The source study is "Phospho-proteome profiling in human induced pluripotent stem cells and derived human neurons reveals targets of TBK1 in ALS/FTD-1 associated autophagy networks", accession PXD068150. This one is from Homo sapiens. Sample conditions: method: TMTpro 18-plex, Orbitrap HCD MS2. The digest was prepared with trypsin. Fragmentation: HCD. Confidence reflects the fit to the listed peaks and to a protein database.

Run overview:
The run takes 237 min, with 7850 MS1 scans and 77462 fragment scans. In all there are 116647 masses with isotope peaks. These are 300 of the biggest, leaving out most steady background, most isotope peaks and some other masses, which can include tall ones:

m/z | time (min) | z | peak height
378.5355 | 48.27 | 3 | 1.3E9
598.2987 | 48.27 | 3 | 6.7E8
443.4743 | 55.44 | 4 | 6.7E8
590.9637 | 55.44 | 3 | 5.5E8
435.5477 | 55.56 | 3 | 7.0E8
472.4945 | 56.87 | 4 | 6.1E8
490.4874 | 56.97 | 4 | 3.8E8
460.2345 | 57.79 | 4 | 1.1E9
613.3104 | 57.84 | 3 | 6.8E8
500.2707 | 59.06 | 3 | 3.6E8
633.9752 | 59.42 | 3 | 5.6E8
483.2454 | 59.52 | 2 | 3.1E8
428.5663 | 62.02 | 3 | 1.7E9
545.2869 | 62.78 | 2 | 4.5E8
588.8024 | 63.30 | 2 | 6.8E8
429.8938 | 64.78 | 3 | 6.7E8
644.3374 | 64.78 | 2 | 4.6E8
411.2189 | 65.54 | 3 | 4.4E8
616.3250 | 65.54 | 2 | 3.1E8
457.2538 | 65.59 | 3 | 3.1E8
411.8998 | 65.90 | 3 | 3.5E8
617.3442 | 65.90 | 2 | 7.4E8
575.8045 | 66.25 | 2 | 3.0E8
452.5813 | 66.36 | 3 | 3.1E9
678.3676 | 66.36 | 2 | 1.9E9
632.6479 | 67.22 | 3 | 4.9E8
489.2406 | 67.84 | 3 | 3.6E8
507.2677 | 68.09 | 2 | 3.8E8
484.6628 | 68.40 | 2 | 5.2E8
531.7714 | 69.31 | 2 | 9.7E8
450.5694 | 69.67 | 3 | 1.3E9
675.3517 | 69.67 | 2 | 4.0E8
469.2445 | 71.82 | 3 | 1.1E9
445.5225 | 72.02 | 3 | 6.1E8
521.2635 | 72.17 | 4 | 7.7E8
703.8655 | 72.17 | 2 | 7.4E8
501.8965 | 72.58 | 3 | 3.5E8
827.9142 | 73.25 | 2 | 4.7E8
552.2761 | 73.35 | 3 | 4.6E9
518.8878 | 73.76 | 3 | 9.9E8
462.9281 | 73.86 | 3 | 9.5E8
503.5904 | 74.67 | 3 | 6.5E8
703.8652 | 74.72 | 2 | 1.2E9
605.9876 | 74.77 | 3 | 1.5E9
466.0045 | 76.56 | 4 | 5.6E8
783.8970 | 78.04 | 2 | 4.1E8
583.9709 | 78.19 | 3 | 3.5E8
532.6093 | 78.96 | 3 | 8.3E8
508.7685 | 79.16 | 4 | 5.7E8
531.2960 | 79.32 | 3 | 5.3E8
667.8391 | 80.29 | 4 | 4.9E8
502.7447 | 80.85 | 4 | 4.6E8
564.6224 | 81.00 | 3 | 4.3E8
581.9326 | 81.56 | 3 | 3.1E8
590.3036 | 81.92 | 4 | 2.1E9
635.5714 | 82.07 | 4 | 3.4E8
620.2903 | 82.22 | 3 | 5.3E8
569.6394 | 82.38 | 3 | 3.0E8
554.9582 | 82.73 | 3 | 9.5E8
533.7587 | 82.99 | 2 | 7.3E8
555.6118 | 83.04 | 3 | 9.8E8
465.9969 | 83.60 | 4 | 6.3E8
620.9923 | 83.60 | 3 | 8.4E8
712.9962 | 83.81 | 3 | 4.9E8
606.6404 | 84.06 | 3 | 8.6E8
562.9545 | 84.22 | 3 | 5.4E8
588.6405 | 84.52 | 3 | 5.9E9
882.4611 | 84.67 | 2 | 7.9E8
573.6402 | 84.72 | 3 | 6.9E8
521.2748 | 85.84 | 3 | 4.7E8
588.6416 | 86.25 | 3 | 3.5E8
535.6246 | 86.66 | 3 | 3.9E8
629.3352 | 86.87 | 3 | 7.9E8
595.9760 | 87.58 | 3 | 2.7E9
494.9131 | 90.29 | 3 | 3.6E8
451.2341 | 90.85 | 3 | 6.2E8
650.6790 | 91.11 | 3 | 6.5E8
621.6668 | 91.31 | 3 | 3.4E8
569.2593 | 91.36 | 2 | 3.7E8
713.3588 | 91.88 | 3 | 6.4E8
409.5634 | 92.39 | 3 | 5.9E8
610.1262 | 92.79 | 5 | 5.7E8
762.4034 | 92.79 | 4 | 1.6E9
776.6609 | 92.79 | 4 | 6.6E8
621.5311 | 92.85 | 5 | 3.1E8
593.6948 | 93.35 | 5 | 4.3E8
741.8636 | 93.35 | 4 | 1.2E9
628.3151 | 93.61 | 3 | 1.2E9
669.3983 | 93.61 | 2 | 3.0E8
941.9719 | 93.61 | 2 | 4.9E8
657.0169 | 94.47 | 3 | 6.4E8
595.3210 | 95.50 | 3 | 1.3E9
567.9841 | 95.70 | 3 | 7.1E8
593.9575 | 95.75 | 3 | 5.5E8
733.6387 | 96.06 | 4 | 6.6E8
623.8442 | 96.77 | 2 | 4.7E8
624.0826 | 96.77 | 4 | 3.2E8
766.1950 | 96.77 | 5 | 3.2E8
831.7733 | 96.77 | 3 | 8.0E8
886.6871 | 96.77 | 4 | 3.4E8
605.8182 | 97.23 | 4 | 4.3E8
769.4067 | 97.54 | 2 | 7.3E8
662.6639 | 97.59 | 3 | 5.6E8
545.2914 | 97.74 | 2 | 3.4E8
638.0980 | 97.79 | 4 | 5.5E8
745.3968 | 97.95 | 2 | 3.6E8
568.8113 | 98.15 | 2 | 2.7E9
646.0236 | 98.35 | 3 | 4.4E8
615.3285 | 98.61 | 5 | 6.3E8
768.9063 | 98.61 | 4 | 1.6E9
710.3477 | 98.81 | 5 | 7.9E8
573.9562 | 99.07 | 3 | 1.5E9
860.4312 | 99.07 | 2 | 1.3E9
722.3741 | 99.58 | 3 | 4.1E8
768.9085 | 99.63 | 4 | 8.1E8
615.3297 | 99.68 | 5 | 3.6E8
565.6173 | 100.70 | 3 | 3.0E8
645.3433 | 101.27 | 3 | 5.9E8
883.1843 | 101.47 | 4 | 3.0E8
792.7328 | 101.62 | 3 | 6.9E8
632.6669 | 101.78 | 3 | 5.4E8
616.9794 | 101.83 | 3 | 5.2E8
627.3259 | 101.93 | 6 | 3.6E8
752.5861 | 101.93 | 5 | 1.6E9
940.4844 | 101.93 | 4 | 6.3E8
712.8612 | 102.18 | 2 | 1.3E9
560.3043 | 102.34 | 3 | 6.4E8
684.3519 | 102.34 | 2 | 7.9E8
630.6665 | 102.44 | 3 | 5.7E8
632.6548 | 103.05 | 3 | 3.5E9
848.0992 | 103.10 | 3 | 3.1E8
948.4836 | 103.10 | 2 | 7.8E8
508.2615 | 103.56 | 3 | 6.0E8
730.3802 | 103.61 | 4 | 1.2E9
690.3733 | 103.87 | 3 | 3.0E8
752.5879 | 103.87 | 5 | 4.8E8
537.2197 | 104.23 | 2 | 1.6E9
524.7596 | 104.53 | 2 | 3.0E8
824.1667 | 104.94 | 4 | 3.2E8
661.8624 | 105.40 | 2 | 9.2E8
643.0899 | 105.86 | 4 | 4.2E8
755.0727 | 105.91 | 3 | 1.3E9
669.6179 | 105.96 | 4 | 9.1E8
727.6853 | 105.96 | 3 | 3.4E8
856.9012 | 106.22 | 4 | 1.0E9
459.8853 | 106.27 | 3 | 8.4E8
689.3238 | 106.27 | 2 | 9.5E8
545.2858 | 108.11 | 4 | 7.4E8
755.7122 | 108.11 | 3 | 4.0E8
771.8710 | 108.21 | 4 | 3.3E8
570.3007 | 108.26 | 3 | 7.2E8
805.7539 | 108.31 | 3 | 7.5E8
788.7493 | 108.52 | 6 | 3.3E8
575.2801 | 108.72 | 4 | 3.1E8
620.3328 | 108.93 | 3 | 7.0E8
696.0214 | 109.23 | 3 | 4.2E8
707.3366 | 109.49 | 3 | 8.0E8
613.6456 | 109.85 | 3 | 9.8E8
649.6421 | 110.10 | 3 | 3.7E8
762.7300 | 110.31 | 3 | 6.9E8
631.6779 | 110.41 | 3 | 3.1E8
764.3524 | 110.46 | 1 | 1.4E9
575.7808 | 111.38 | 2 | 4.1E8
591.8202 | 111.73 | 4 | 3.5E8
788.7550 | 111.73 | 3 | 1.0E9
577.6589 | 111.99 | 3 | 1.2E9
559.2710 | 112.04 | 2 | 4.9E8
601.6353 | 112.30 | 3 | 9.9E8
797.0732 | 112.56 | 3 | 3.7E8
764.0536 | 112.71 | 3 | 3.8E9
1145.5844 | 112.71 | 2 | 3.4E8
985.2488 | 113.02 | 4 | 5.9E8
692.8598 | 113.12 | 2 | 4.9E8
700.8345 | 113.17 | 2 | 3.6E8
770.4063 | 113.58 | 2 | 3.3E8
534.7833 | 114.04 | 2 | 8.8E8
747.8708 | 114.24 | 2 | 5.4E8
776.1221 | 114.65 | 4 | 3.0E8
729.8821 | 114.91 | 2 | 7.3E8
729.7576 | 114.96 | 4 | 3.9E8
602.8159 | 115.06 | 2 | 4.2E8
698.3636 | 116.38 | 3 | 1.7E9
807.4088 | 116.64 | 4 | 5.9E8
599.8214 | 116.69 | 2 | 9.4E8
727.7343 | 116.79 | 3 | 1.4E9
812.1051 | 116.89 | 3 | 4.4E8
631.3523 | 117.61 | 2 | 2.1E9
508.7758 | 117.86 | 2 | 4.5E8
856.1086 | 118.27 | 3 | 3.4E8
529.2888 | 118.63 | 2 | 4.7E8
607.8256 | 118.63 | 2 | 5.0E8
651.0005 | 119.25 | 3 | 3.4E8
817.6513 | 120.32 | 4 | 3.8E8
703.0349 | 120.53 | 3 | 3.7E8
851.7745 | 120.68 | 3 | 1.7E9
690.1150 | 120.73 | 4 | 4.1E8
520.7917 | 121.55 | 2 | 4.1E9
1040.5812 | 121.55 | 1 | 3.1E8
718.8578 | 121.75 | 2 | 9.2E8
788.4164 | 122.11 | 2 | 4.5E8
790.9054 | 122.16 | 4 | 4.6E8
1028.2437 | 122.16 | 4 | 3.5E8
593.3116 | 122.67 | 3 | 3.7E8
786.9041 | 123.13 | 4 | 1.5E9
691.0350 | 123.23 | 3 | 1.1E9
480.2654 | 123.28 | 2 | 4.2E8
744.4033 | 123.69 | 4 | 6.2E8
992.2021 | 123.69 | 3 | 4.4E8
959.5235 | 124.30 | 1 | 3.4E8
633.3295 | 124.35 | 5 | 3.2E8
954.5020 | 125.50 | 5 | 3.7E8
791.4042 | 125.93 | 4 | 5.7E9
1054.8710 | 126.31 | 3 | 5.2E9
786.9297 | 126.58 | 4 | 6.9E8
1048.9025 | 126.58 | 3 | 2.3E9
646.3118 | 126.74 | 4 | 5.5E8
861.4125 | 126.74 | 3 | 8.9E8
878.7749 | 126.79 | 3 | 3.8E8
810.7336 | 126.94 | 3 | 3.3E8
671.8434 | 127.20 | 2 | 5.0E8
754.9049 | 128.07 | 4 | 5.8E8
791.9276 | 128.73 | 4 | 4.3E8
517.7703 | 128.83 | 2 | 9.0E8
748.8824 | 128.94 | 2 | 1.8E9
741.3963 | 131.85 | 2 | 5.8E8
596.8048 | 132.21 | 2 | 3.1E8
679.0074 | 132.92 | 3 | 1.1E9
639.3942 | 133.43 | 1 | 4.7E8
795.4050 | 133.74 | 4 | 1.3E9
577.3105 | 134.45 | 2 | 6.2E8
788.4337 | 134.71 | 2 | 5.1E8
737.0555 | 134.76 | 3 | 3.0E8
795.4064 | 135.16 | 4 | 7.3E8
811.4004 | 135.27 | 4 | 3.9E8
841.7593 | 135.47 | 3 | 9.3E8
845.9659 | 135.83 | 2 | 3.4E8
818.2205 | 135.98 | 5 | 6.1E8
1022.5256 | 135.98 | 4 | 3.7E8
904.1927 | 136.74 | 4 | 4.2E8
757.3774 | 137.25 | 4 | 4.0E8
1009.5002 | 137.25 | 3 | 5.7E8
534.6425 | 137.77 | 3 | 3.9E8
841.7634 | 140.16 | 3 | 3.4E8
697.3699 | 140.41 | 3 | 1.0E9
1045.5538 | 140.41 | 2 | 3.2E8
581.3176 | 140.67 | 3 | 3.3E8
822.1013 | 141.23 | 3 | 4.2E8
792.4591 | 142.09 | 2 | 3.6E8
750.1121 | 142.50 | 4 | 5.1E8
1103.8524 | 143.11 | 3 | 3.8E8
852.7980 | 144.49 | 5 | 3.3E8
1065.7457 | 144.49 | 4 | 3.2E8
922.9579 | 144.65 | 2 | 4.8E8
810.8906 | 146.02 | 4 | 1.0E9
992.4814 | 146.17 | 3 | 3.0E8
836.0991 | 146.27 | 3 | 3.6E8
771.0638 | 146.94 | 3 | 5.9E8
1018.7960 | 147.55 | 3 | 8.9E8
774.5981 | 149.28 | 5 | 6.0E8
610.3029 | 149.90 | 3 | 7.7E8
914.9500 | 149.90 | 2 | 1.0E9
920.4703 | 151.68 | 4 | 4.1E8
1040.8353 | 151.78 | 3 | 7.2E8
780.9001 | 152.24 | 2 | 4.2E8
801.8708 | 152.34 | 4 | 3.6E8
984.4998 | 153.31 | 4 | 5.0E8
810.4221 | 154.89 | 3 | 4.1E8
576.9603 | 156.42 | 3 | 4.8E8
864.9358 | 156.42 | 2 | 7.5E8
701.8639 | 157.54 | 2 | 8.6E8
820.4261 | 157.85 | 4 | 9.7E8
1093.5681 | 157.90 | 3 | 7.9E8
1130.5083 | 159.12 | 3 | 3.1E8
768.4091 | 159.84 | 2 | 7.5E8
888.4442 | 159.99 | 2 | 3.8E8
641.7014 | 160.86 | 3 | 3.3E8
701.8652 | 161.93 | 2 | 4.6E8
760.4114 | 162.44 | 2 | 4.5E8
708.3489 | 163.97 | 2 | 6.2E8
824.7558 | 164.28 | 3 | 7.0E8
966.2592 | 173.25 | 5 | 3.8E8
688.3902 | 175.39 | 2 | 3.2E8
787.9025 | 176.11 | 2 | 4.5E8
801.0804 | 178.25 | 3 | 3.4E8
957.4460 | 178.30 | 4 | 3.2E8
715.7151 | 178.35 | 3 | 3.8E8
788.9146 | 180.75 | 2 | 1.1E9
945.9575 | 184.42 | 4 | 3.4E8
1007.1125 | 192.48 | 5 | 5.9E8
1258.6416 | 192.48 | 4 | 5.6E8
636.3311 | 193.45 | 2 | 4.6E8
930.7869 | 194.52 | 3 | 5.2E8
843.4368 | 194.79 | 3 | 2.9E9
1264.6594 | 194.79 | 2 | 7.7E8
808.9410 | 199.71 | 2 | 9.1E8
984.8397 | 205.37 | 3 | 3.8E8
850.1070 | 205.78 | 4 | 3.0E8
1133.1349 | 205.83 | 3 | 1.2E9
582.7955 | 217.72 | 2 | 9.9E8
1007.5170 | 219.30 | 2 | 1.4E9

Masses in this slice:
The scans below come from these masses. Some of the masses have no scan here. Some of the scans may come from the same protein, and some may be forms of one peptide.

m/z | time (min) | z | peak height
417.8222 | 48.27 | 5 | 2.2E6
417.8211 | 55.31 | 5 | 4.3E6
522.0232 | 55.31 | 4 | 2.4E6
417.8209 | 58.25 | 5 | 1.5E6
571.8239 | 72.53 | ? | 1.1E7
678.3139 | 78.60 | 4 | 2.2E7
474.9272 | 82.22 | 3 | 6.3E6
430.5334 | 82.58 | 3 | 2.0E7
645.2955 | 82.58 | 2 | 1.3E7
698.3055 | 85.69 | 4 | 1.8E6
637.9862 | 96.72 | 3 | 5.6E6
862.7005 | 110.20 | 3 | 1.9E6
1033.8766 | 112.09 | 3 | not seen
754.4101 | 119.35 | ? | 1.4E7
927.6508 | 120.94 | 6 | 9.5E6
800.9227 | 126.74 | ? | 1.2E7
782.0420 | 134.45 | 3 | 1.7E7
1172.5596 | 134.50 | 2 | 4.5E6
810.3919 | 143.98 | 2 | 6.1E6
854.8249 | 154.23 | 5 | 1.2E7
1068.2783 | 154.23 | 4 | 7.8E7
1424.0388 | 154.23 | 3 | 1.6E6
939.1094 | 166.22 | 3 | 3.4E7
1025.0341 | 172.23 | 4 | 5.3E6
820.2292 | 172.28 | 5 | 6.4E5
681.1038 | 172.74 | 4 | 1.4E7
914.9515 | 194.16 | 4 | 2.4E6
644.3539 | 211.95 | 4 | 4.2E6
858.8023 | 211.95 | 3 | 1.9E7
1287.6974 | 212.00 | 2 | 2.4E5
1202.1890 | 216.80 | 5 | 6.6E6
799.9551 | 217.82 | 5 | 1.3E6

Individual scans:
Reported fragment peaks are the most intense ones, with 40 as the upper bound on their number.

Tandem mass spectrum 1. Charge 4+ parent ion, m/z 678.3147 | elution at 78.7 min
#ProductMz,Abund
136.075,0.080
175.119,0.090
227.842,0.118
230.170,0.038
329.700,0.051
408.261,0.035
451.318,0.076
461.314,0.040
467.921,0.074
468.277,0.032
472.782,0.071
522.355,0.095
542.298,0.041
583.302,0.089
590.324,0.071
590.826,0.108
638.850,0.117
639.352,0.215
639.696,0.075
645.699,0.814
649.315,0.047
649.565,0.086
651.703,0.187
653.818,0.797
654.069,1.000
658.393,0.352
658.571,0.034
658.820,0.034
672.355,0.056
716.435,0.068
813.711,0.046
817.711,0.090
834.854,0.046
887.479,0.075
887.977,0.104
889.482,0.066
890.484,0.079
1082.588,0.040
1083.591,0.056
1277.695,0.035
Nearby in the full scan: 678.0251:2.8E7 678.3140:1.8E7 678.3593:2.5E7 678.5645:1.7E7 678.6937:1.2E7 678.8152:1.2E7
Marked peaks: 175.12 -> y1, 408.26 -> y4^2, 472.78 -> y5^2, 467.92 -> y9^3, 468.28 -> b1, 583.30 -> b2, 834.85 -> b14-98^2, 653.82 -> p-98^4, 136.08 -> immonium Y, 654.07 -> p-98^4 isotope
Suggested sequence: [+304.2071]-YDEGS[+79.9663]GGSGDEGRDEAHK[+304.2071]R, probability 0.45; or [+304.2071]-YDEGSGGS[+79.9663]GDEGRDEAHK[+304.2071]R, probability 0.45
The site of the modification is ambiguous.
From: ATP-dependent DNA helicase Q5 (RECQL5, O94762)

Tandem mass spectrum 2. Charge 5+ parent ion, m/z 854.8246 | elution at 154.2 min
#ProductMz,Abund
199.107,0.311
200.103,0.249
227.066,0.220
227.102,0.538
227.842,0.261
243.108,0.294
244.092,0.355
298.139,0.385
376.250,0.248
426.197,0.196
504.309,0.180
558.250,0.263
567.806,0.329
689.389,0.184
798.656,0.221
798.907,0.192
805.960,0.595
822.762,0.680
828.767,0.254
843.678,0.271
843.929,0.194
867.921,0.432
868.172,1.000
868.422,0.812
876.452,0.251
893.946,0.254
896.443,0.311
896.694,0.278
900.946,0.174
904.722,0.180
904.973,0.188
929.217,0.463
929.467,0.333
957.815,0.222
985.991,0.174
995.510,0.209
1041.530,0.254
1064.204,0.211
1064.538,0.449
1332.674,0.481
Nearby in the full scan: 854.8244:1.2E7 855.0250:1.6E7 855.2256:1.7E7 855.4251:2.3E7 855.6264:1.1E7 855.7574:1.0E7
Marked peaks: 558.25 -> y5, 376.25 -> b1, 504.31 -> b2, 689.39 -> b4, 828.77 -> b17^3, 957.82 -> b20^3, 995.51 -> b21^3, 243.11 -> y2-18, 244.09 -> y2-17
Suggested sequence: [+304.2071]-AQQGPSAQGK[+304.2071]PTYFREEEEEIHS[+79.9663]PTLLPEAQN, probability 0.35; or [+304.2071]-AQQGPS[+79.9663]AQGK[+304.2071]PTYFREEEEEIHSPTLLPEAQN, probability 0.15
The site of the modification is ambiguous.
From: Protein lin-28 homolog A (LIN28A, Q9H9Z2), if the peptide is right

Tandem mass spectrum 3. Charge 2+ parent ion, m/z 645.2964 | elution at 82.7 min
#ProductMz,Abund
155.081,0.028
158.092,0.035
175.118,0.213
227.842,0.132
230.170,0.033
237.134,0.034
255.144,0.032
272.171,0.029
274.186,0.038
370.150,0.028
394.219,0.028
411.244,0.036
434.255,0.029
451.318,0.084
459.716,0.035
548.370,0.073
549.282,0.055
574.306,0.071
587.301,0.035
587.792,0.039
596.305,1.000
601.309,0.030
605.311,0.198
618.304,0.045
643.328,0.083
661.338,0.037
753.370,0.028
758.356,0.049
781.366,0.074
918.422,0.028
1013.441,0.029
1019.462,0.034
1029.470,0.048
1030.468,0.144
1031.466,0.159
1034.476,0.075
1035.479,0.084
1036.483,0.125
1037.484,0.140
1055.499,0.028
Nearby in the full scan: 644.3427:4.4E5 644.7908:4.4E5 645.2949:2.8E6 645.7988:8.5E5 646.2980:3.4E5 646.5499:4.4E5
Marked peaks: 175.12 -> y1, 274.19 -> y2, 411.24 -> y3, 574.31 -> y4, 434.26 -> b1, 549.28 -> b2, 158.09 -> y1-17, 394.22 -> y3-17, 643.33 -> y5-98, 758.36 -> y6-98, 618.30 -> b3-98, 781.37 -> b4-98, 918.42 -> b5-98, 459.72 -> b5-98^2, 596.31 -> p-98^2, 237.13 -> internal HV
Suggested sequence: [+304.2071]-EDS[+79.9663]YHVR, probability 0.99
From: Dual specificity protein kinase CLK2 (CLK2, P49760)

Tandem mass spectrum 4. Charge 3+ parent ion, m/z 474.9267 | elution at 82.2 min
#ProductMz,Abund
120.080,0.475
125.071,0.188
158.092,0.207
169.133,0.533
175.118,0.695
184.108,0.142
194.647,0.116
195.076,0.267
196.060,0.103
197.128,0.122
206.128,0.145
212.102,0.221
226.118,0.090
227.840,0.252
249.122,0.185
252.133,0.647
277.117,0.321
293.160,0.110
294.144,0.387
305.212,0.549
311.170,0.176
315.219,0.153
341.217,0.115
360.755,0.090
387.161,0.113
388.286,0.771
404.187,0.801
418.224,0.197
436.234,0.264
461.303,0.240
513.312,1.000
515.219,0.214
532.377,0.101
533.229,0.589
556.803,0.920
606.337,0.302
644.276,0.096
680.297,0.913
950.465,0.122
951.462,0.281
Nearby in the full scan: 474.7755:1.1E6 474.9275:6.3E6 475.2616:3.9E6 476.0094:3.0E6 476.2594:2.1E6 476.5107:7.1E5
Marked peaks: 175.12 -> y1, 404.19 -> y4, 533.23 -> y5, 680.30 -> y6, 556.80 -> y7^2, 606.34 -> y8^2, 212.10 -> b2, 311.17 -> b3, 158.09 -> y1-17, 387.16 -> y4-17, 515.22 -> y5-18, 195.08 -> b2-17, 293.16 -> b3-18, 294.14 -> b3-17, 184.11 -> a2, 169.13 -> internal PV-28, 197.13 -> internal PV, 249.12 -> internal FE-28, 277.12 -> internal FE, 532.38 -> internal VK[+304.2071], 120.08 -> immonium F, 305.21 -> whole tag
Suggested sequence: NPVK[+304.2071]FEGGDR, probability 0.99
From: Protein disulfide-isomerase A4 (PDIA4, P13667)

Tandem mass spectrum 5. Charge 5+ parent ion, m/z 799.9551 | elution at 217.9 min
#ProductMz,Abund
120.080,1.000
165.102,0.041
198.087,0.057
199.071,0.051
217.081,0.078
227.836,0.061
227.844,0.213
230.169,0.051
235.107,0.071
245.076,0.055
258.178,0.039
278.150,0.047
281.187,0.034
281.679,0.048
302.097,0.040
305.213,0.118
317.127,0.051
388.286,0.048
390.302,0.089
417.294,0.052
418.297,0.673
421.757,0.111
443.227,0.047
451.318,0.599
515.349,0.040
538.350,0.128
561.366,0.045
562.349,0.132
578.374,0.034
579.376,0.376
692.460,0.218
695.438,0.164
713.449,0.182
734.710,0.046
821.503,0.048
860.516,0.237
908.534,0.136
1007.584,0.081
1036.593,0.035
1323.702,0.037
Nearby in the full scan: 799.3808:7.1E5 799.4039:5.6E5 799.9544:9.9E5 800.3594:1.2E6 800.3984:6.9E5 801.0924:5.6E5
Marked peaks: nothing assigned
Suggested sequence: unidentified

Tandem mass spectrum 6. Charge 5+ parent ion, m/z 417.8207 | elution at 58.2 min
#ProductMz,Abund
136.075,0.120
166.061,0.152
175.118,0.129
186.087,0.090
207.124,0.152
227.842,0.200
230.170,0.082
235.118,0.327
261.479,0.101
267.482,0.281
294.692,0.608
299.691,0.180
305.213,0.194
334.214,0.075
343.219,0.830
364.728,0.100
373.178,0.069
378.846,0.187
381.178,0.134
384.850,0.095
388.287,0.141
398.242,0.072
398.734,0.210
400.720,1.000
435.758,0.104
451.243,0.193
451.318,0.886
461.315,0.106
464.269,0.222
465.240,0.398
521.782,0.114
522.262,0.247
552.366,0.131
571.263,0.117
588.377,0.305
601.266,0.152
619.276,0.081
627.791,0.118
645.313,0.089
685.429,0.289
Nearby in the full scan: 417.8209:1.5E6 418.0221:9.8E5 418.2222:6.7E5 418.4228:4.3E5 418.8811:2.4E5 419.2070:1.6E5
Marked peaks: 451.32 -> y1, 588.38 -> y2, 294.69 -> y2^2, 685.43 -> y3, 343.22 -> y3^2, 435.76 -> y5^2, 464.27 -> y6^2, 521.78 -> y7^2, 461.32 -> b1, 299.69 -> b2^2, 400.72 -> b4^2, 267.48 -> b4^3, 465.24 -> b5^2, 522.26 -> b6^2, 398.73 -> y4-17^2, 571.26 -> b7-17^2, 627.79 -> b9-18^2, 186.09 -> internal GQ, 207.12 -> internal PH-28, 235.12 -> internal PH, 305.21 -> whole tag
Suggested sequence: [+304.2071]-RHSDENDGGQPHK[+304.2071], probability 0.99
From: Nuclear cap-binding protein subunit 1 (NCBP1, Q09161)

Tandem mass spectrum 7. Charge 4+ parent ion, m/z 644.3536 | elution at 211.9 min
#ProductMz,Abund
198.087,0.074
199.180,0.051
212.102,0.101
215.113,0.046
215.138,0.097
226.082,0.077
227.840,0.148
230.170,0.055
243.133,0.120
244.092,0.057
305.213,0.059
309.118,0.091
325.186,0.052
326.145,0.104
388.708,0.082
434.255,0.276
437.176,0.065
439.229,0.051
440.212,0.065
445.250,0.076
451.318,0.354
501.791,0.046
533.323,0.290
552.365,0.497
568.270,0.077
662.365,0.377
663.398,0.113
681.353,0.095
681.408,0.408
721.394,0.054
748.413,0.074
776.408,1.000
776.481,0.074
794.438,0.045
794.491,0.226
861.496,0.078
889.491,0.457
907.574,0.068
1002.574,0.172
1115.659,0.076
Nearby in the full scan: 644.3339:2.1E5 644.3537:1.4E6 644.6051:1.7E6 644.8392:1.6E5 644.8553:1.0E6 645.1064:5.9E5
Marked peaks: 451.32 -> y1, 552.37 -> y2, 681.41 -> y3, 794.49 -> y4, 907.57 -> y5, 434.26 -> b1, 533.32 -> b2, 662.37 -> b3, 776.41 -> b4, 889.49 -> b5, 1002.57 -> b6, 1115.66 -> b7, 663.40 -> y3-18, 776.48 -> y4-18, 748.41 -> a4, 861.50 -> a5, 215.14 -> internal LE-28, 226.08 -> internal EN-18, 243.13 -> internal LE, 244.09 -> internal EN, 305.21 -> whole tag
Suggested sequence: [+304.2071]-EVENLILENT[+79.9663]QLLETK[+304.2071], probability 0.99
From: C-Jun-amino-terminal kinase-interacting protein 4 (SPAG9, O60271)

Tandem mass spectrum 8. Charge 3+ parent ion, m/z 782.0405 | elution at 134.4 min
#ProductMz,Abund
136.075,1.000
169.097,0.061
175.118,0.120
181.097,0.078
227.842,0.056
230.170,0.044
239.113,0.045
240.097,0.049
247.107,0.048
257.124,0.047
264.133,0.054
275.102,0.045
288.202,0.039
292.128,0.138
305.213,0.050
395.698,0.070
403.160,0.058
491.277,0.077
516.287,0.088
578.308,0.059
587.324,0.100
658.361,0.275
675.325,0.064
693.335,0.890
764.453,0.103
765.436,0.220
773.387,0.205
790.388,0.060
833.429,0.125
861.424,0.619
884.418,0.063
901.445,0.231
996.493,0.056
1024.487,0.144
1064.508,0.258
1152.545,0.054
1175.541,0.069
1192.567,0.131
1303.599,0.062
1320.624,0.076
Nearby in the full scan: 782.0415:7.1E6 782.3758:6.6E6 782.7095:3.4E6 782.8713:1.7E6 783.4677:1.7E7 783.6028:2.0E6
Marked peaks: 175.12 -> y1, 288.20 -> y2, 516.29 -> y4, 587.32 -> y5, 658.36 -> y6, 773.39 -> y7, 901.45 -> y8, 1064.51 -> y9, 1192.57 -> y10, 1320.62 -> y11, 491.28 -> b2, 578.31 -> b3, 693.34 -> b4, 790.39 -> b5, 861.42 -> b6, 1024.49 -> b7, 1152.55 -> b8, 884.42 -> y8-17, 1175.54 -> y10-17, 1303.60 -> y11-17, 675.33 -> b4-18, 833.43 -> a6, 996.49 -> a7, 169.10 -> internal PA, 257.12 -> internal QQ, 264.13 -> internal YQ-28, 292.13 -> internal YQ, 136.08 -> immonium Y, 305.21 -> whole tag
Suggested sequence: [+304.2071]-GESDPAYQQYQDAANNLR, probability 0.99
From: Protein disulfide-isomerase A4 (PDIA4, P13667)

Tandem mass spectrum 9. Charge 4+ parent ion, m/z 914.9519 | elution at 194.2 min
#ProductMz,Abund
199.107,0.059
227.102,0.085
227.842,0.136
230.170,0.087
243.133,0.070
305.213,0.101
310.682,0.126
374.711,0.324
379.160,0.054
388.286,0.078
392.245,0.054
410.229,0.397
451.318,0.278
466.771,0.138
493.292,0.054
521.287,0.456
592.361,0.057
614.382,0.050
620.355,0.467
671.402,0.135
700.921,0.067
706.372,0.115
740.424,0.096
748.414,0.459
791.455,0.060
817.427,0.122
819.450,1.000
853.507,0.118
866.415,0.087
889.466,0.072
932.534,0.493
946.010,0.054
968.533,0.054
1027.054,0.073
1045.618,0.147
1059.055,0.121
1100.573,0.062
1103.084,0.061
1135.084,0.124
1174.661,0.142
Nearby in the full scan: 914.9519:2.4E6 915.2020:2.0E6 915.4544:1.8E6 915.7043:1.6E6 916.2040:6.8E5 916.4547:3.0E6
Marked peaks: 451.32 -> y1, 614.38 -> y2, 671.40 -> y3, 392.25 -> b1, 521.29 -> b2, 620.36 -> b3, 748.41 -> b4, 819.45 -> b5, 932.53 -> b6, 1045.62 -> b7, 1174.66 -> b8, 740.42 -> y4-98, 853.51 -> y5-98, 968.53 -> y6-98, 700.92 -> y7-98^2, 889.47 -> y10-98^2, 946.01 -> y11-98^2, 1059.06 -> y13-98^2, 493.29 -> a2, 592.36 -> a3, 791.46 -> a5, 199.11 -> internal PE-28, 227.10 -> internal PE, 243.13 -> internal IE, 305.21 -> whole tag
Suggested sequence: [+304.2071]-SEVQAIIEST[+79.9663]PELDM[+15.9949]DK[+304.2071]DLS[+79.9663]GYK[+304.2071], probability 0.80; or [+304.2071]-SEVQAIIES[+79.9663]TPELDM[+15.9949]DK[+304.2071]DLS[+79.9663]GYK[+304.2071], probability 0.20
The site of the modification is ambiguous.
From: C-Jun-amino-terminal kinase-interacting protein 4 (SPAG9, O60271)

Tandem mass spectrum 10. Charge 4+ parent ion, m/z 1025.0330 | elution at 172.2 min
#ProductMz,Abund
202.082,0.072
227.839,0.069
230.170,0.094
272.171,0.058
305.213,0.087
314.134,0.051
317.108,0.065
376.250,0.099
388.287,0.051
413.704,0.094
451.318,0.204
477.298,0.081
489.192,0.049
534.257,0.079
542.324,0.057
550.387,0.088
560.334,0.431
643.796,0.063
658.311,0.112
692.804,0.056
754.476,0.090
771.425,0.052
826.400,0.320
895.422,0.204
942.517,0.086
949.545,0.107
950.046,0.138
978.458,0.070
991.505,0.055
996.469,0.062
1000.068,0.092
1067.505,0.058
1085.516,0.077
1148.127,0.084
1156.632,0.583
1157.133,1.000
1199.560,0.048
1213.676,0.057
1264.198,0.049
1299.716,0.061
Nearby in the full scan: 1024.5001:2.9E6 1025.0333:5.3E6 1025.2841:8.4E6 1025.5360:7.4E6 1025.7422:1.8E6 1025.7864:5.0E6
Marked peaks: 451.32 -> y1, 550.39 -> y2, 754.48 -> y4, 949.55 -> y11^2, 1000.07 -> y12^2, 1156.63 -> y15^2, 771.43 -> y15^3, 376.25 -> b1, 477.30 -> b2, 658.31 -> b3, 826.40 -> b5, 1085.52 -> b8, 1199.56 -> b9, 1148.13 -> y15-17^2, 560.33 -> b3-98, 895.42 -> b6-18, 996.47 -> b7-18, 1067.51 -> b8-18, 202.08 -> internal NS, 314.13 -> internal PTD, 317.11 -> internal NSD, 305.21 -> whole tag, 950.05 -> y11^2 isotope, 1157.13 -> y15^2 isotope
Suggested sequence: [+304.2071]-ATT[+79.9663]PASTANSDVATIPTDTPLK[+304.2071]EENEGFVK[+304.2071], probability 0.90
From: C-Jun-amino-terminal kinase-interacting protein 4 (SPAG9, O60271)

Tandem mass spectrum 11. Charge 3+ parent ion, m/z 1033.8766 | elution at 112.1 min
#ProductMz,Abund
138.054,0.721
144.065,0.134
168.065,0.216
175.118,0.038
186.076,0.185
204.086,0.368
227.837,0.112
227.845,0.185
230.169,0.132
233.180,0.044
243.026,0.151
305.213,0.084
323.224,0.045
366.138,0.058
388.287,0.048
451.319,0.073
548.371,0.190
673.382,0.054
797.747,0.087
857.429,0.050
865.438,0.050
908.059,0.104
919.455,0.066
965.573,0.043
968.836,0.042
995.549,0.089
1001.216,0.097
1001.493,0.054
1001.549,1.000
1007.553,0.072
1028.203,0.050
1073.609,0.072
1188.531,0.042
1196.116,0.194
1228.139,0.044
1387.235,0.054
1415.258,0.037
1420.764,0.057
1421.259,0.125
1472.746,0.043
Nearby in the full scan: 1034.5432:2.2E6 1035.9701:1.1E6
Marked peaks: nothing assigned
Suggested sequence: unidentified

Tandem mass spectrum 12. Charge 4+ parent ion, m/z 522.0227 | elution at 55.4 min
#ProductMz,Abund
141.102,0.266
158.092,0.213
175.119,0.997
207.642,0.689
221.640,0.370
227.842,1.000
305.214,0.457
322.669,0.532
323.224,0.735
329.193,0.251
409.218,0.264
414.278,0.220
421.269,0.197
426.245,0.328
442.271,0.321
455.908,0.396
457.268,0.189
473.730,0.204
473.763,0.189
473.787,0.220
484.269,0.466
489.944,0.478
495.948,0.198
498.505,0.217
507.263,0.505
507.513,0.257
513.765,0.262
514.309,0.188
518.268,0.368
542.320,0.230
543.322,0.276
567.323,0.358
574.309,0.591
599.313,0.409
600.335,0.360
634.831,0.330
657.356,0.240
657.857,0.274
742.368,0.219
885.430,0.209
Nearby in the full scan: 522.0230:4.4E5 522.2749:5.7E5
Marked peaks: 175.12 -> y1, 421.27 -> y4^2, 542.32 -> y7^2, 442.27 -> b1, 221.64 -> b1^2, 322.67 -> b3^2, 158.09 -> y1-17, 414.28 -> a1, 305.21 -> whole tag
Suggested sequence: [+304.2071]-HSDENDGGQPHK[+304.2071]R, probability 0.90
From: Nuclear cap-binding protein subunit 1 (NCBP1, Q09161)

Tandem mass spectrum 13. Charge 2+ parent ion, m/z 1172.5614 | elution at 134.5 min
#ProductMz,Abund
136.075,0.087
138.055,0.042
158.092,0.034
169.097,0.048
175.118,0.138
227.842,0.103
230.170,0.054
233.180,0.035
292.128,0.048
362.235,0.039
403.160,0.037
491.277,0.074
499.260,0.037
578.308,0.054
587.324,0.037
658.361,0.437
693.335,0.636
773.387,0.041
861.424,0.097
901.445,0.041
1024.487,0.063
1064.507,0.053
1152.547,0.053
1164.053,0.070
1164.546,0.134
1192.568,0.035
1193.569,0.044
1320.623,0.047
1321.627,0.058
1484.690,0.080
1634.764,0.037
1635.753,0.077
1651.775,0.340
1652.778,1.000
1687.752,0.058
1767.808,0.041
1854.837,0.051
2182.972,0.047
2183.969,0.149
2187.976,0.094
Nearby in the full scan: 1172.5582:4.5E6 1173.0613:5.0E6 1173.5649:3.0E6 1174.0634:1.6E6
Same neutral mass as scan 8, in a different charge state and at about the same time. Shared peaks include scan 8's y1, y5, y6, y7, y8, y9, y10 and y11.
Marked peaks: 175.12 -> y1, 587.32 -> y5, 658.36 -> y6, 773.39 -> y7, 901.45 -> y8, 1064.51 -> y9, 1192.57 -> y10, 1320.62 -> y11, 1651.78 -> y14, 362.24 -> b1, 491.28 -> b2, 578.31 -> b3, 693.34 -> b4, 861.42 -> b6, 1024.49 -> b7, 1152.55 -> b8, 158.09 -> y1-17, 499.26 -> y4-17, 1634.76 -> y14-17, 1164.05 -> p-17^2, 169.10 -> internal PA, 292.13 -> internal YQ, 136.08 -> immonium Y, 1164.55 -> p-17^2 isotope, 1193.57 -> y10 isotope, 1321.63 -> y11 isotope
Suggested sequence: [+304.2071]-GESDPAYQQYQDAANNLR, probability 0.99
From: Protein disulfide-isomerase A4 (PDIA4, P13667)

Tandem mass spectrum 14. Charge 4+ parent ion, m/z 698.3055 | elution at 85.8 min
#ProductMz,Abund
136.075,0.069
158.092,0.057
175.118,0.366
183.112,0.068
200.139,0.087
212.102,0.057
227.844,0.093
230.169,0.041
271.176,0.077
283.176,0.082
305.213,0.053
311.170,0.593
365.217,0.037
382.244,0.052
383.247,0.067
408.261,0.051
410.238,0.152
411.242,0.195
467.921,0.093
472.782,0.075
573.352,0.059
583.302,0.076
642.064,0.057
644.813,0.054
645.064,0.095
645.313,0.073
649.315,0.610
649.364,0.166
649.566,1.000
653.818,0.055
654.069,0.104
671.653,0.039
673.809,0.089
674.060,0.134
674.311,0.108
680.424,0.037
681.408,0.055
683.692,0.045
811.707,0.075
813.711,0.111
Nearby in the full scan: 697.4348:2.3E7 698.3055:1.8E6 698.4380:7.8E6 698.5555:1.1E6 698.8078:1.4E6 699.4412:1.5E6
Marked peaks: 175.12 -> y1, 408.26 -> y4^2, 472.78 -> y5^2, 467.92 -> y9^3, 583.30 -> b2, 158.09 -> y1-17, 673.81 -> p-98^4, 136.08 -> immonium Y, 305.21 -> whole tag, 674.06 -> p-98^4 isotope, 674.31 -> p-98^4 2nd isotope
Suggested sequence: [+304.2071]-YDEGS[+79.9663]GGS[+79.9663]GDEGRDEAHK[+304.2071]R, probability 0.90
From: ATP-dependent DNA helicase Q5 (RECQL5, O94762)

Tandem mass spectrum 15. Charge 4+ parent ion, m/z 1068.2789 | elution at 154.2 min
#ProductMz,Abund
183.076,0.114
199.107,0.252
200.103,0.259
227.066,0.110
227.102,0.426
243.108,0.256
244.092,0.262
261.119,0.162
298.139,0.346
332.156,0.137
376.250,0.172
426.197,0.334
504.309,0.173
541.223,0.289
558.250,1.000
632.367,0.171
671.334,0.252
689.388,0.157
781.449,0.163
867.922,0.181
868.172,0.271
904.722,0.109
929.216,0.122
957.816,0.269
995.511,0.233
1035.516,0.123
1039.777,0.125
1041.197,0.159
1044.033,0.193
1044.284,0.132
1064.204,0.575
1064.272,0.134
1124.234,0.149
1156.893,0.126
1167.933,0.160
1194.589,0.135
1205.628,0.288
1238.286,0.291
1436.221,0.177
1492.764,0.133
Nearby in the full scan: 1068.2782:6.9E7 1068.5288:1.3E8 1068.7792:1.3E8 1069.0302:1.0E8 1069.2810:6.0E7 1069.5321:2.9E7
Marked peaks: 261.12 -> y2, 332.16 -> y3, 558.25 -> y5, 671.33 -> y6, 376.25 -> b1, 504.31 -> b2, 632.37 -> b3, 689.39 -> b4, 781.45 -> b10^2, 1436.22 -> b20^2, 957.82 -> b20^3, 1492.76 -> b21^2, 995.51 -> b21^3, 1041.20 -> b22^3, 1238.29 -> b27^3, 243.11 -> y2-18, 244.09 -> y2-17, 541.22 -> y5-17, 199.11 -> internal PT, 200.10 -> internal AQ, 227.10 -> internal PE, 298.14 -> internal PEA, 426.20 -> internal PEAQ
Suggested sequence: [+304.2071]-AQQGPSAQGK[+304.2071]PTYFREEEEEIHS[+79.9663]PTLLPEAQN, probability 0.80; or [+304.2071]-AQQGPSAQGK[+304.2071]PTYFREEEEEIHSPT[+79.9663]LLPEAQN, probability 0.05
The site of the modification is ambiguous.
From: Protein lin-28 homolog A (LIN28A, Q9H9Z2)

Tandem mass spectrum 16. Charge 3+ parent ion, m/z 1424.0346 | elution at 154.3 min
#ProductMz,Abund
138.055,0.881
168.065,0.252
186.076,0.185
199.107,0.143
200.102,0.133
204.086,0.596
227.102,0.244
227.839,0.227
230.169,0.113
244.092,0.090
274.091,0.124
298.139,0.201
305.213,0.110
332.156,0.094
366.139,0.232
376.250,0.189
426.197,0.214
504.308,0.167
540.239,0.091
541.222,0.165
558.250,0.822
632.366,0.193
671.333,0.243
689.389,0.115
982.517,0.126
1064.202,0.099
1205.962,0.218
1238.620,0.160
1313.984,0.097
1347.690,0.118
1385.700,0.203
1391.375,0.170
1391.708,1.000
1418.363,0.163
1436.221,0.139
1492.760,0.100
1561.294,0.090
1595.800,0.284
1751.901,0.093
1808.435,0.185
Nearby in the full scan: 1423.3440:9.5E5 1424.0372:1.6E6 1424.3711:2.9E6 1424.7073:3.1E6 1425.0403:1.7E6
Marked peaks: 332.16 -> y3, 558.25 -> y5, 671.33 -> y6, 982.52 -> y9, 376.25 -> b1, 504.31 -> b2, 632.37 -> b3, 689.39 -> b4, 1436.22 -> b20^2, 1492.76 -> b21^2, 1561.29 -> b22^2, 244.09 -> y2-17, 540.24 -> y5-18, 541.22 -> y5-17, 1595.80 -> b23-98^2, 1391.38 -> p-98^3, 1418.36 -> p-17^3, 298.14 -> internal PEA, 426.20 -> internal PEAQ, 305.21 -> whole tag
Suggested sequence: [+304.2071]-AQQGPSAQGK[+304.2071]PTYFREEEEEIHS[+79.9663]PTLLPEAQN, probability 0.90
From: Protein lin-28 homolog A (LIN28A, Q9H9Z2)

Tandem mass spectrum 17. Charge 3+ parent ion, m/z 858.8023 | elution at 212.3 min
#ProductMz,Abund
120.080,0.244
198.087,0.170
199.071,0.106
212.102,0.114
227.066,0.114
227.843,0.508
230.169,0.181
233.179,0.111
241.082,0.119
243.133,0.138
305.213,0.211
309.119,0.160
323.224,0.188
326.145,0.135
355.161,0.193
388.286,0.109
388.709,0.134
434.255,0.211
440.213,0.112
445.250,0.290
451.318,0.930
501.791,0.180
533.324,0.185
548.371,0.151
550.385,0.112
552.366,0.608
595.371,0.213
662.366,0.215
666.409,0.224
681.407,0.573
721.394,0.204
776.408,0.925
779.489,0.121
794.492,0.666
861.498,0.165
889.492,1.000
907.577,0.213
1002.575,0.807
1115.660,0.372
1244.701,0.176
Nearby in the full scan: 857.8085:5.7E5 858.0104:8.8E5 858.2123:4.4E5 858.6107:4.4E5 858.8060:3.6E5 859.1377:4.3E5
Same neutral mass as scan 7, at another charge and at about the same time. Shared peaks include that scan's b5, b6, b7, y1, y2, y3, y4 and y5.
Marked peaks: 451.32 -> y1, 552.37 -> y2, 681.41 -> y3, 794.49 -> y4, 907.58 -> y5, 434.26 -> b1, 533.32 -> b2, 662.37 -> b3, 776.41 -> b4, 889.49 -> b5, 1002.58 -> b6, 1115.66 -> b7, 1244.70 -> b8, 861.50 -> a5, 243.13 -> internal LE, 305.21 -> whole tag
Suggested sequence: [+304.2071]-EVENLILENT[+79.9663]QLLETK[+304.2071], probability 0.99
From: C-Jun-amino-terminal kinase-interacting protein 4 (SPAG9, O60271)

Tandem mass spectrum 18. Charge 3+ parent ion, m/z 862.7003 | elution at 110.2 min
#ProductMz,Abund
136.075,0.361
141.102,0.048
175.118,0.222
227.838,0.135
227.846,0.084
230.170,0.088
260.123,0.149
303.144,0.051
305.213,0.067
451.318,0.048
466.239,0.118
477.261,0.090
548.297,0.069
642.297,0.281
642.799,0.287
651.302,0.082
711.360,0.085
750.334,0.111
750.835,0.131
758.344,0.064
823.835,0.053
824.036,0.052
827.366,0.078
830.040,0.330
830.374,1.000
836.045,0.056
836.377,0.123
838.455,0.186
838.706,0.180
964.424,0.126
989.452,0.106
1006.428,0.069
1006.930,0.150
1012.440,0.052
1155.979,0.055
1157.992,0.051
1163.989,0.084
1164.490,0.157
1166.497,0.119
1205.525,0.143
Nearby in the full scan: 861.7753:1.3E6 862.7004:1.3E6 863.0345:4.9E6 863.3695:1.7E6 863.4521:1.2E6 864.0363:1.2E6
Marked peaks: 175.12 -> y1, 466.24 -> y3, 758.34 -> y5, 477.26 -> b2, 548.30 -> b3, 711.36 -> b4, 989.45 -> b6, 1205.53 -> b8, 827.37 -> y6-98, 964.42 -> y7-98, 642.30 -> y9-98^2, 750.33 -> y11-98^2, 1006.43 -> y15-98^2, 830.04 -> p-98^3, 136.08 -> immonium Y, 305.21 -> whole tag, 642.80 -> y9-98^2 isotope, 750.84 -> y11-98^2 isotope, 1006.93 -> y15-98^2 isotope
Suggested sequence: [+304.2071]-GDAYYDTDYRHS[+79.9663]YEYQR, probability 0.99
From: Dual specificity protein kinase CLK2 (CLK2, P49760)

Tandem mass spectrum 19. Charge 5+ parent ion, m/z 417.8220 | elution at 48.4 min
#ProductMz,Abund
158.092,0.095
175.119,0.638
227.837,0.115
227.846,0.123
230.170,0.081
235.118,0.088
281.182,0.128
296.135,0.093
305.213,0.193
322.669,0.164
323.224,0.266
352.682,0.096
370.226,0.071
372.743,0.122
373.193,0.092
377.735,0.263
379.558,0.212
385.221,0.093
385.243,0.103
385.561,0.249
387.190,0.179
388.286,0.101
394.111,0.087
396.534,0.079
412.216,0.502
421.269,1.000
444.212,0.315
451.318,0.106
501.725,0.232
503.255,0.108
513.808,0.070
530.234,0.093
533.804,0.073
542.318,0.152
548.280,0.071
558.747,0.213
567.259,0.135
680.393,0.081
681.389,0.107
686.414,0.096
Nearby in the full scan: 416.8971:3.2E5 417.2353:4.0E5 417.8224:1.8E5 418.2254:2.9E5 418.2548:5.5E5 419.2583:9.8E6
Same neutral mass as scan 12, at another charge, but 7 min earlier. Shared peaks include that scan's b3^2, y1, y4^2 and y7^2.
Marked peaks: 175.12 -> y1, 372.74 -> y3^2, 421.27 -> y4^2, 281.18 -> y4^3, 513.81 -> y6^2, 542.32 -> y7^2, 322.67 -> b3^2, 387.19 -> b4^2, 444.21 -> b5^2, 501.73 -> b6^2, 530.23 -> b7^2, 558.75 -> b8^2, 158.09 -> y1-17, 533.80 -> y7-17^2, 235.12 -> internal PH, 305.21 -> whole tag
Suggested sequence: [+304.2071]-HSDENDGGQPHK[+304.2071]R, probability 0.99
From: Nuclear cap-binding protein subunit 1 (NCBP1, Q09161)

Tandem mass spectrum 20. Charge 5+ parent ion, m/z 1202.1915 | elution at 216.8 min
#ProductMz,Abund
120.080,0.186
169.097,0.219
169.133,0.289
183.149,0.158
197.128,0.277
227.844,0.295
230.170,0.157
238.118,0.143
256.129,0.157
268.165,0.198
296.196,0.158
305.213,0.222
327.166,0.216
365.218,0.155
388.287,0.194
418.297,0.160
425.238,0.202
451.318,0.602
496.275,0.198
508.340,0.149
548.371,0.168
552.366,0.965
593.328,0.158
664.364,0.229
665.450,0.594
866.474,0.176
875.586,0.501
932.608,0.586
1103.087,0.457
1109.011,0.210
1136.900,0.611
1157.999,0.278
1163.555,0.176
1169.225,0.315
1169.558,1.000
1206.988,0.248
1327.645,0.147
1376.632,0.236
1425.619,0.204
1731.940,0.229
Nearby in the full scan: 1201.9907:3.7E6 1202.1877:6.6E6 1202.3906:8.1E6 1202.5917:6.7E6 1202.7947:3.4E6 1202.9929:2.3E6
Marked peaks: nothing assigned
Suggested sequence: unassigned

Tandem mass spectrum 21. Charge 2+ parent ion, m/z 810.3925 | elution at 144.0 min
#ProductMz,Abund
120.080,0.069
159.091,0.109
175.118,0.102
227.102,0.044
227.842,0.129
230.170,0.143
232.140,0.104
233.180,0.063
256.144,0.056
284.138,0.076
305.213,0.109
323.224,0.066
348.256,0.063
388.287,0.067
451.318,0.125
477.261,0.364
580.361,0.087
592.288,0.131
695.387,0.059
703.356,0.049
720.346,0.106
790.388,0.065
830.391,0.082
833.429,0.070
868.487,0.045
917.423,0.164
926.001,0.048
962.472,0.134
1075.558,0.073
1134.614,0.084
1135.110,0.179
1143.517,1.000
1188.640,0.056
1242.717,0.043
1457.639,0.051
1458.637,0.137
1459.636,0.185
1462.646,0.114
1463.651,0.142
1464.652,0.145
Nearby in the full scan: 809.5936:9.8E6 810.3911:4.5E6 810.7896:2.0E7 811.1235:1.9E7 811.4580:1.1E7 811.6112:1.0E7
Marked peaks: 175.12 -> y1, 232.14 -> y2, 830.39 -> y6, 917.42 -> y7, 1143.52 -> y9, 477.26 -> b2, 703.36 -> b4, 790.39 -> b5, 227.10 -> internal PE, 256.14 -> internal PW-28, 284.14 -> internal PW, 159.09 -> immonium W, 305.21 -> whole tag
Suggested sequence: [+304.2071]-GDPESPWWEGR, probability 0.99
From: Guanine nucleotide exchange factor VAV2 (VAV2, P52735)
Likely also present: [+304.2071]-GDDQLELIK[+304.2071]DDEK[+304.2071], charge 3, m/z 810.79; its peaks: 451.32 -> y1, 580.36 -> y2, 592.29 -> b3, 695.39 -> y3, 720.35 -> b4, 833.43 -> b5, 962.47 -> b6, 1075.56 -> b7, 1188.64 -> b8, 1242.72 -> y5

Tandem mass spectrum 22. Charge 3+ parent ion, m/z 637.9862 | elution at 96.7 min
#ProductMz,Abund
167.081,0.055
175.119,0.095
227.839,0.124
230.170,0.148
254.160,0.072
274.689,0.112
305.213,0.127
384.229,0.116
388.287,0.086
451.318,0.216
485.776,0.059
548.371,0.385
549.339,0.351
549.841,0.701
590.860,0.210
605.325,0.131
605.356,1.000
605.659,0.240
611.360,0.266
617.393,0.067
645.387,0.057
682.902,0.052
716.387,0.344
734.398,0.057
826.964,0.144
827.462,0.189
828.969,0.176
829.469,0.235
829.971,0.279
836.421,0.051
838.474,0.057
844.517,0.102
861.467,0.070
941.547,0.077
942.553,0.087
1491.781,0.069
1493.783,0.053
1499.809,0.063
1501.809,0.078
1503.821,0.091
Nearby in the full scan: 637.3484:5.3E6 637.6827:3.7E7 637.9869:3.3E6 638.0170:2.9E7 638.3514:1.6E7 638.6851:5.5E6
Marked peaks: 175.12 -> y1, 384.23 -> y6^2, 836.42 -> b5, 605.33 -> p-98^3, 305.21 -> whole tag, 605.66 -> p-98^3 isotope
Suggested sequence: [+304.2071]-QAC[+57.0215]TAQT[+79.9663]PEPLRR, probability 0.60; or [+304.2071]-QAC[+57.0215]T[+79.9663]AQTPEPLRR, probability 0.05
The site of the modification is ambiguous.
From: Ras GTPase-activating-like protein IQGAP3 (IQGAP3, Q86VI3), if the peptide is right

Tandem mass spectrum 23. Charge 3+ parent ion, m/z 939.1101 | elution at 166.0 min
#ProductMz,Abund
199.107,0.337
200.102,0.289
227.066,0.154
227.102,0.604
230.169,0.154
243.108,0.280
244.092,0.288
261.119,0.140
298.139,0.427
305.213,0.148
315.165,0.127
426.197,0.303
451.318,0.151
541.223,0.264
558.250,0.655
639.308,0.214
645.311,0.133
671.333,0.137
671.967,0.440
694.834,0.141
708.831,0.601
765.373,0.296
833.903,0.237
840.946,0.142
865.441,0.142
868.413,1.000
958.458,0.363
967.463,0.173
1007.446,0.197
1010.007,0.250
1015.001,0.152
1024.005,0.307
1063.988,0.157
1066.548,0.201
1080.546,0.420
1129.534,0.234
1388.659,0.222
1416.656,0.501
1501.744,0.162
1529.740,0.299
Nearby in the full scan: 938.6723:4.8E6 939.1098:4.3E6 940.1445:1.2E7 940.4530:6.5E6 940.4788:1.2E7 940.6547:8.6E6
Relative to scan 16, this peptide measures about 1454.77 Da lighter. The peaks in common include that scan's y5 and y6. Moved by the same mass, divided by the ion's charge: that scan's b20^2 to 708.83 (b8^2 here), b21^2 to 765.37 (b9^2 here), b22^2 to 833.90 (b10^2 here).
Marked peaks: 261.12 -> y2, 558.25 -> y5, 671.33 -> y6, 1416.66 -> b8, 708.83 -> b8^2, 1529.74 -> b9, 765.37 -> b9^2, 833.90 -> b10^2, 1129.53 -> b15^2, 243.11 -> y2-18, 244.09 -> y2-17, 541.22 -> y5-17, 868.41 -> b11-98^2, 967.46 -> b13-98^2, 1007.45 -> b13-18^2, 1024.01 -> b14-98^2, 1063.99 -> b14-18^2, 1080.55 -> b15-98^2, 1388.66 -> a8, 1501.74 -> a9, 199.11 -> internal PT, 200.10 -> internal AQ, 227.10 -> internal PE, 298.14 -> internal PEA, 426.20 -> internal PEAQ, 305.21 -> whole tag
Suggested sequence: [+304.2071]-YFREEEEEIHS[+79.9663]PTLLPEAQN, probability 0.90
From: Protein lin-28 homolog A (LIN28A, Q9H9Z2)

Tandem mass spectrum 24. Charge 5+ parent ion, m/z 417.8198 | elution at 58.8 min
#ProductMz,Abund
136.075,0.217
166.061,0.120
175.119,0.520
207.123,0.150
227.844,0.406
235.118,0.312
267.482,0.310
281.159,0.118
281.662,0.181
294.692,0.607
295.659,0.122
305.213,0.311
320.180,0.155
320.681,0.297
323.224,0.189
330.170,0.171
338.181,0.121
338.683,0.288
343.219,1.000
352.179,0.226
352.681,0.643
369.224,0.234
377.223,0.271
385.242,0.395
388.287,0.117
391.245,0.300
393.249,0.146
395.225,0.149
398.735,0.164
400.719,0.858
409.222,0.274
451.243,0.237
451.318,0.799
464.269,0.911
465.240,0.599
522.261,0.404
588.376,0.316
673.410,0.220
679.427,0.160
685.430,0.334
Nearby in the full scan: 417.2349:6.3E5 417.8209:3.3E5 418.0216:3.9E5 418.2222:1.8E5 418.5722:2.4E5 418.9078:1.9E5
Same precursor as scan 6. Recurring here: that scan's b5^2, b6^2, y1, y2, y2^2, y3, y3^2 and y6^2.
Marked peaks: 451.32 -> y1, 588.38 -> y2, 294.69 -> y2^2, 685.43 -> y3, 343.22 -> y3^2, 464.27 -> y6^2, 400.72 -> b4^2, 267.48 -> b4^3, 465.24 -> b5^2, 522.26 -> b6^2, 398.74 -> y4-17^2, 207.12 -> internal PH-28, 235.12 -> internal PH, 305.21 -> whole tag
Suggested sequence: [+304.2071]-RHSDENDGGQPHK[+304.2071], probability 0.99
From: Nuclear cap-binding protein subunit 1 (NCBP1, Q09161)

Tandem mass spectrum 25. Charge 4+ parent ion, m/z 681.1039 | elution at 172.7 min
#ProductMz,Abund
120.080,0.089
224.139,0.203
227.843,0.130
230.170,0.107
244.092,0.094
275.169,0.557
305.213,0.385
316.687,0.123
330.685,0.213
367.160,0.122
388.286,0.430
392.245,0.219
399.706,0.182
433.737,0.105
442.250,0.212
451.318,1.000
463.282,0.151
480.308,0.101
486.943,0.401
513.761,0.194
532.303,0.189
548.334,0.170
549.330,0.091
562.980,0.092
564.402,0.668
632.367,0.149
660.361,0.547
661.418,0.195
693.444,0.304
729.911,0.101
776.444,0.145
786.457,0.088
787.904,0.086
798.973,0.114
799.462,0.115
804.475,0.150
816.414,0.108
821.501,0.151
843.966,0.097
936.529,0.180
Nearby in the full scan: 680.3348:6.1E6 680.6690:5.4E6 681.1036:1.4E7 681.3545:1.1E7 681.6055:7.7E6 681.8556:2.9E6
Marked peaks: 451.32 -> y1, 564.40 -> y2, 693.44 -> y3, 821.50 -> y4, 936.53 -> y5, 798.97 -> y8^2, 392.25 -> b1, 463.28 -> b2, 804.48 -> y4-17, 532.30 -> b3-98, 660.36 -> b4-98, 787.90 -> b9-98^2, 244.09 -> internal DQ, 548.33 -> internal DK[+304.2071], 661.42 -> internal LDK[+304.2071], 776.44 -> internal DK[+304.2071]LD, 305.21 -> whole tag
Suggested sequence: [+304.2071]-SAS[+79.9663]QSS[+79.9663]LDK[+304.2071]LDQELK[+304.2071], probability 0.65; or [+304.2071]-SAS[+79.9663]QS[+79.9663]SLDK[+304.2071]LDQELK[+304.2071], probability 0.30
The site of the modification is ambiguous.
From: C-Jun-amino-terminal kinase-interacting protein 4 (SPAG9, O60271)

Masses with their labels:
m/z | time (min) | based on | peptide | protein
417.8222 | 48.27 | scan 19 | [+304.2071]-HSDENDGGQPHK[+304.2071]R | NCBP1
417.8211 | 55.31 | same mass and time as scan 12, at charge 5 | [+304.2071]-HSDENDGGQPHK[+304.2071]R | NCBP1
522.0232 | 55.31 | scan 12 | [+304.2071]-HSDENDGGQPHK[+304.2071]R | NCBP1
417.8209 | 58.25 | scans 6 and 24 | [+304.2071]-RHSDENDGGQPHK[+304.2071] | NCBP1
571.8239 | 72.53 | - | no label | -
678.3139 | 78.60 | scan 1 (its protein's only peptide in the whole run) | [+304.2071]-YDEGS[+79.9663]GGSGDEGRDEAHK[+304.2071]R (site uncertain) | RECQL5 (rests on one peptide)
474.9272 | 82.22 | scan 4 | NPVK[+304.2071]FEGGDR | PDIA4
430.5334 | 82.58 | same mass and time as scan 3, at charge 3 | [+304.2071]-EDS[+79.9663]YHVR | CLK2
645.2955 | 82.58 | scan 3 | [+304.2071]-EDS[+79.9663]YHVR | CLK2
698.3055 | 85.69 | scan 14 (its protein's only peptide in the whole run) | [+304.2071]-YDEGS[+79.9663]GGS[+79.9663]GDEGRDEAHK[+304.2071]R | RECQL5 (rests on one peptide)
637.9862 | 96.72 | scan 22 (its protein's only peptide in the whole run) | [+304.2071]-QAC[+57.0215]TAQT[+79.9663]PEPLRR (uncertain) | IQGAP3, if the peptide is right (rests on one peptide)
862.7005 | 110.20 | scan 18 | [+304.2071]-GDAYYDTDYRHS[+79.9663]YEYQR | CLK2
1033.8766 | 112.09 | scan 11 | no label | -
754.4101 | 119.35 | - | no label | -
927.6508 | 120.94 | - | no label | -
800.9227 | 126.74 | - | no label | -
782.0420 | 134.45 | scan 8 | [+304.2071]-GESDPAYQQYQDAANNLR | PDIA4
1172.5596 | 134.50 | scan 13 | [+304.2071]-GESDPAYQQYQDAANNLR | PDIA4
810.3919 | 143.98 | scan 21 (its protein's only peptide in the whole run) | [+304.2071]-GDPESPWWEGR | VAV2 (rests on one peptide)
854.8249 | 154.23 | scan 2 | [+304.2071]-AQQGPSAQGK[+304.2071]PTYFREEEEEIHS[+79.9663]PTLLPEAQN (only a guess) | LIN28A, if the peptide is right
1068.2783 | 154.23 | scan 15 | [+304.2071]-AQQGPSAQGK[+304.2071]PTYFREEEEEIHS[+79.9663]PTLLPEAQN (site uncertain) | LIN28A
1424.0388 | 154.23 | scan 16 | [+304.2071]-AQQGPSAQGK[+304.2071]PTYFREEEEEIHS[+79.9663]PTLLPEAQN | LIN28A
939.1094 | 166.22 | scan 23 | [+304.2071]-YFREEEEEIHS[+79.9663]PTLLPEAQN | LIN28A
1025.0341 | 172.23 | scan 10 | [+304.2071]-ATT[+79.9663]PASTANSDVATIPTDTPLK[+304.2071]EENEGFVK[+304.2071] | SPAG9
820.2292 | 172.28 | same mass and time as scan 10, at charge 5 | [+304.2071]-ATT[+79.9663]PASTANSDVATIPTDTPLK[+304.2071]EENEGFVK[+304.2071] | SPAG9
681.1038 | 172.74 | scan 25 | [+304.2071]-SAS[+79.9663]QSS[+79.9663]LDK[+304.2071]LDQELK[+304.2071] (site uncertain) | SPAG9
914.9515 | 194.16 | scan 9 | [+304.2071]-SEVQAIIEST[+79.9663]PELDM[+15.9949]DK[+304.2071]DLS[+79.9663]GYK[+304.2071] (site uncertain) | SPAG9
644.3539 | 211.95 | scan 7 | [+304.2071]-EVENLILENT[+79.9663]QLLETK[+304.2071] | SPAG9
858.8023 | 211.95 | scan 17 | [+304.2071]-EVENLILENT[+79.9663]QLLETK[+304.2071] | SPAG9
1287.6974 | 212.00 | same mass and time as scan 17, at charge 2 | [+304.2071]-EVENLILENT[+79.9663]QLLETK[+304.2071] | SPAG9
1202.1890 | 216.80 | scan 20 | no label | -
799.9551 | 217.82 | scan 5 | no label | -

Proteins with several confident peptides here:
- Scans 3 and 18: 2 peptides of Dual specificity protein kinase CLK2 (CLK2, P49760). These scans cover residues 48-54 and 87-103 of its 499 residues.
- Scans 4, 8 and 13: 2 peptides of Protein disulfide-isomerase A4 (PDIA4, P13667). These scans cover residues 314-331 and 613-622 of its 645 residues.
- Scans 6, 12, 19 and 24: 2 peptides of Nuclear cap-binding protein subunit 1 (NCBP1, Q09161). These scans cover residues 5-18 of its 790 residues.
- Scans 7, 9, 10, 17 and 25: 4 peptides of C-Jun-amino-terminal kinase-interacting protein 4 (SPAG9, O60271). These scans cover residues 274-303, 339-361, 409-424 and 728-742 of its 1321 residues.
- Scans 15, 16 and 23: 2 peptides of Protein lin-28 homolog A (LIN28A, Q9H9Z2). These scans cover residues 178-209 of its 209 residues. Scan 2 may belong here too.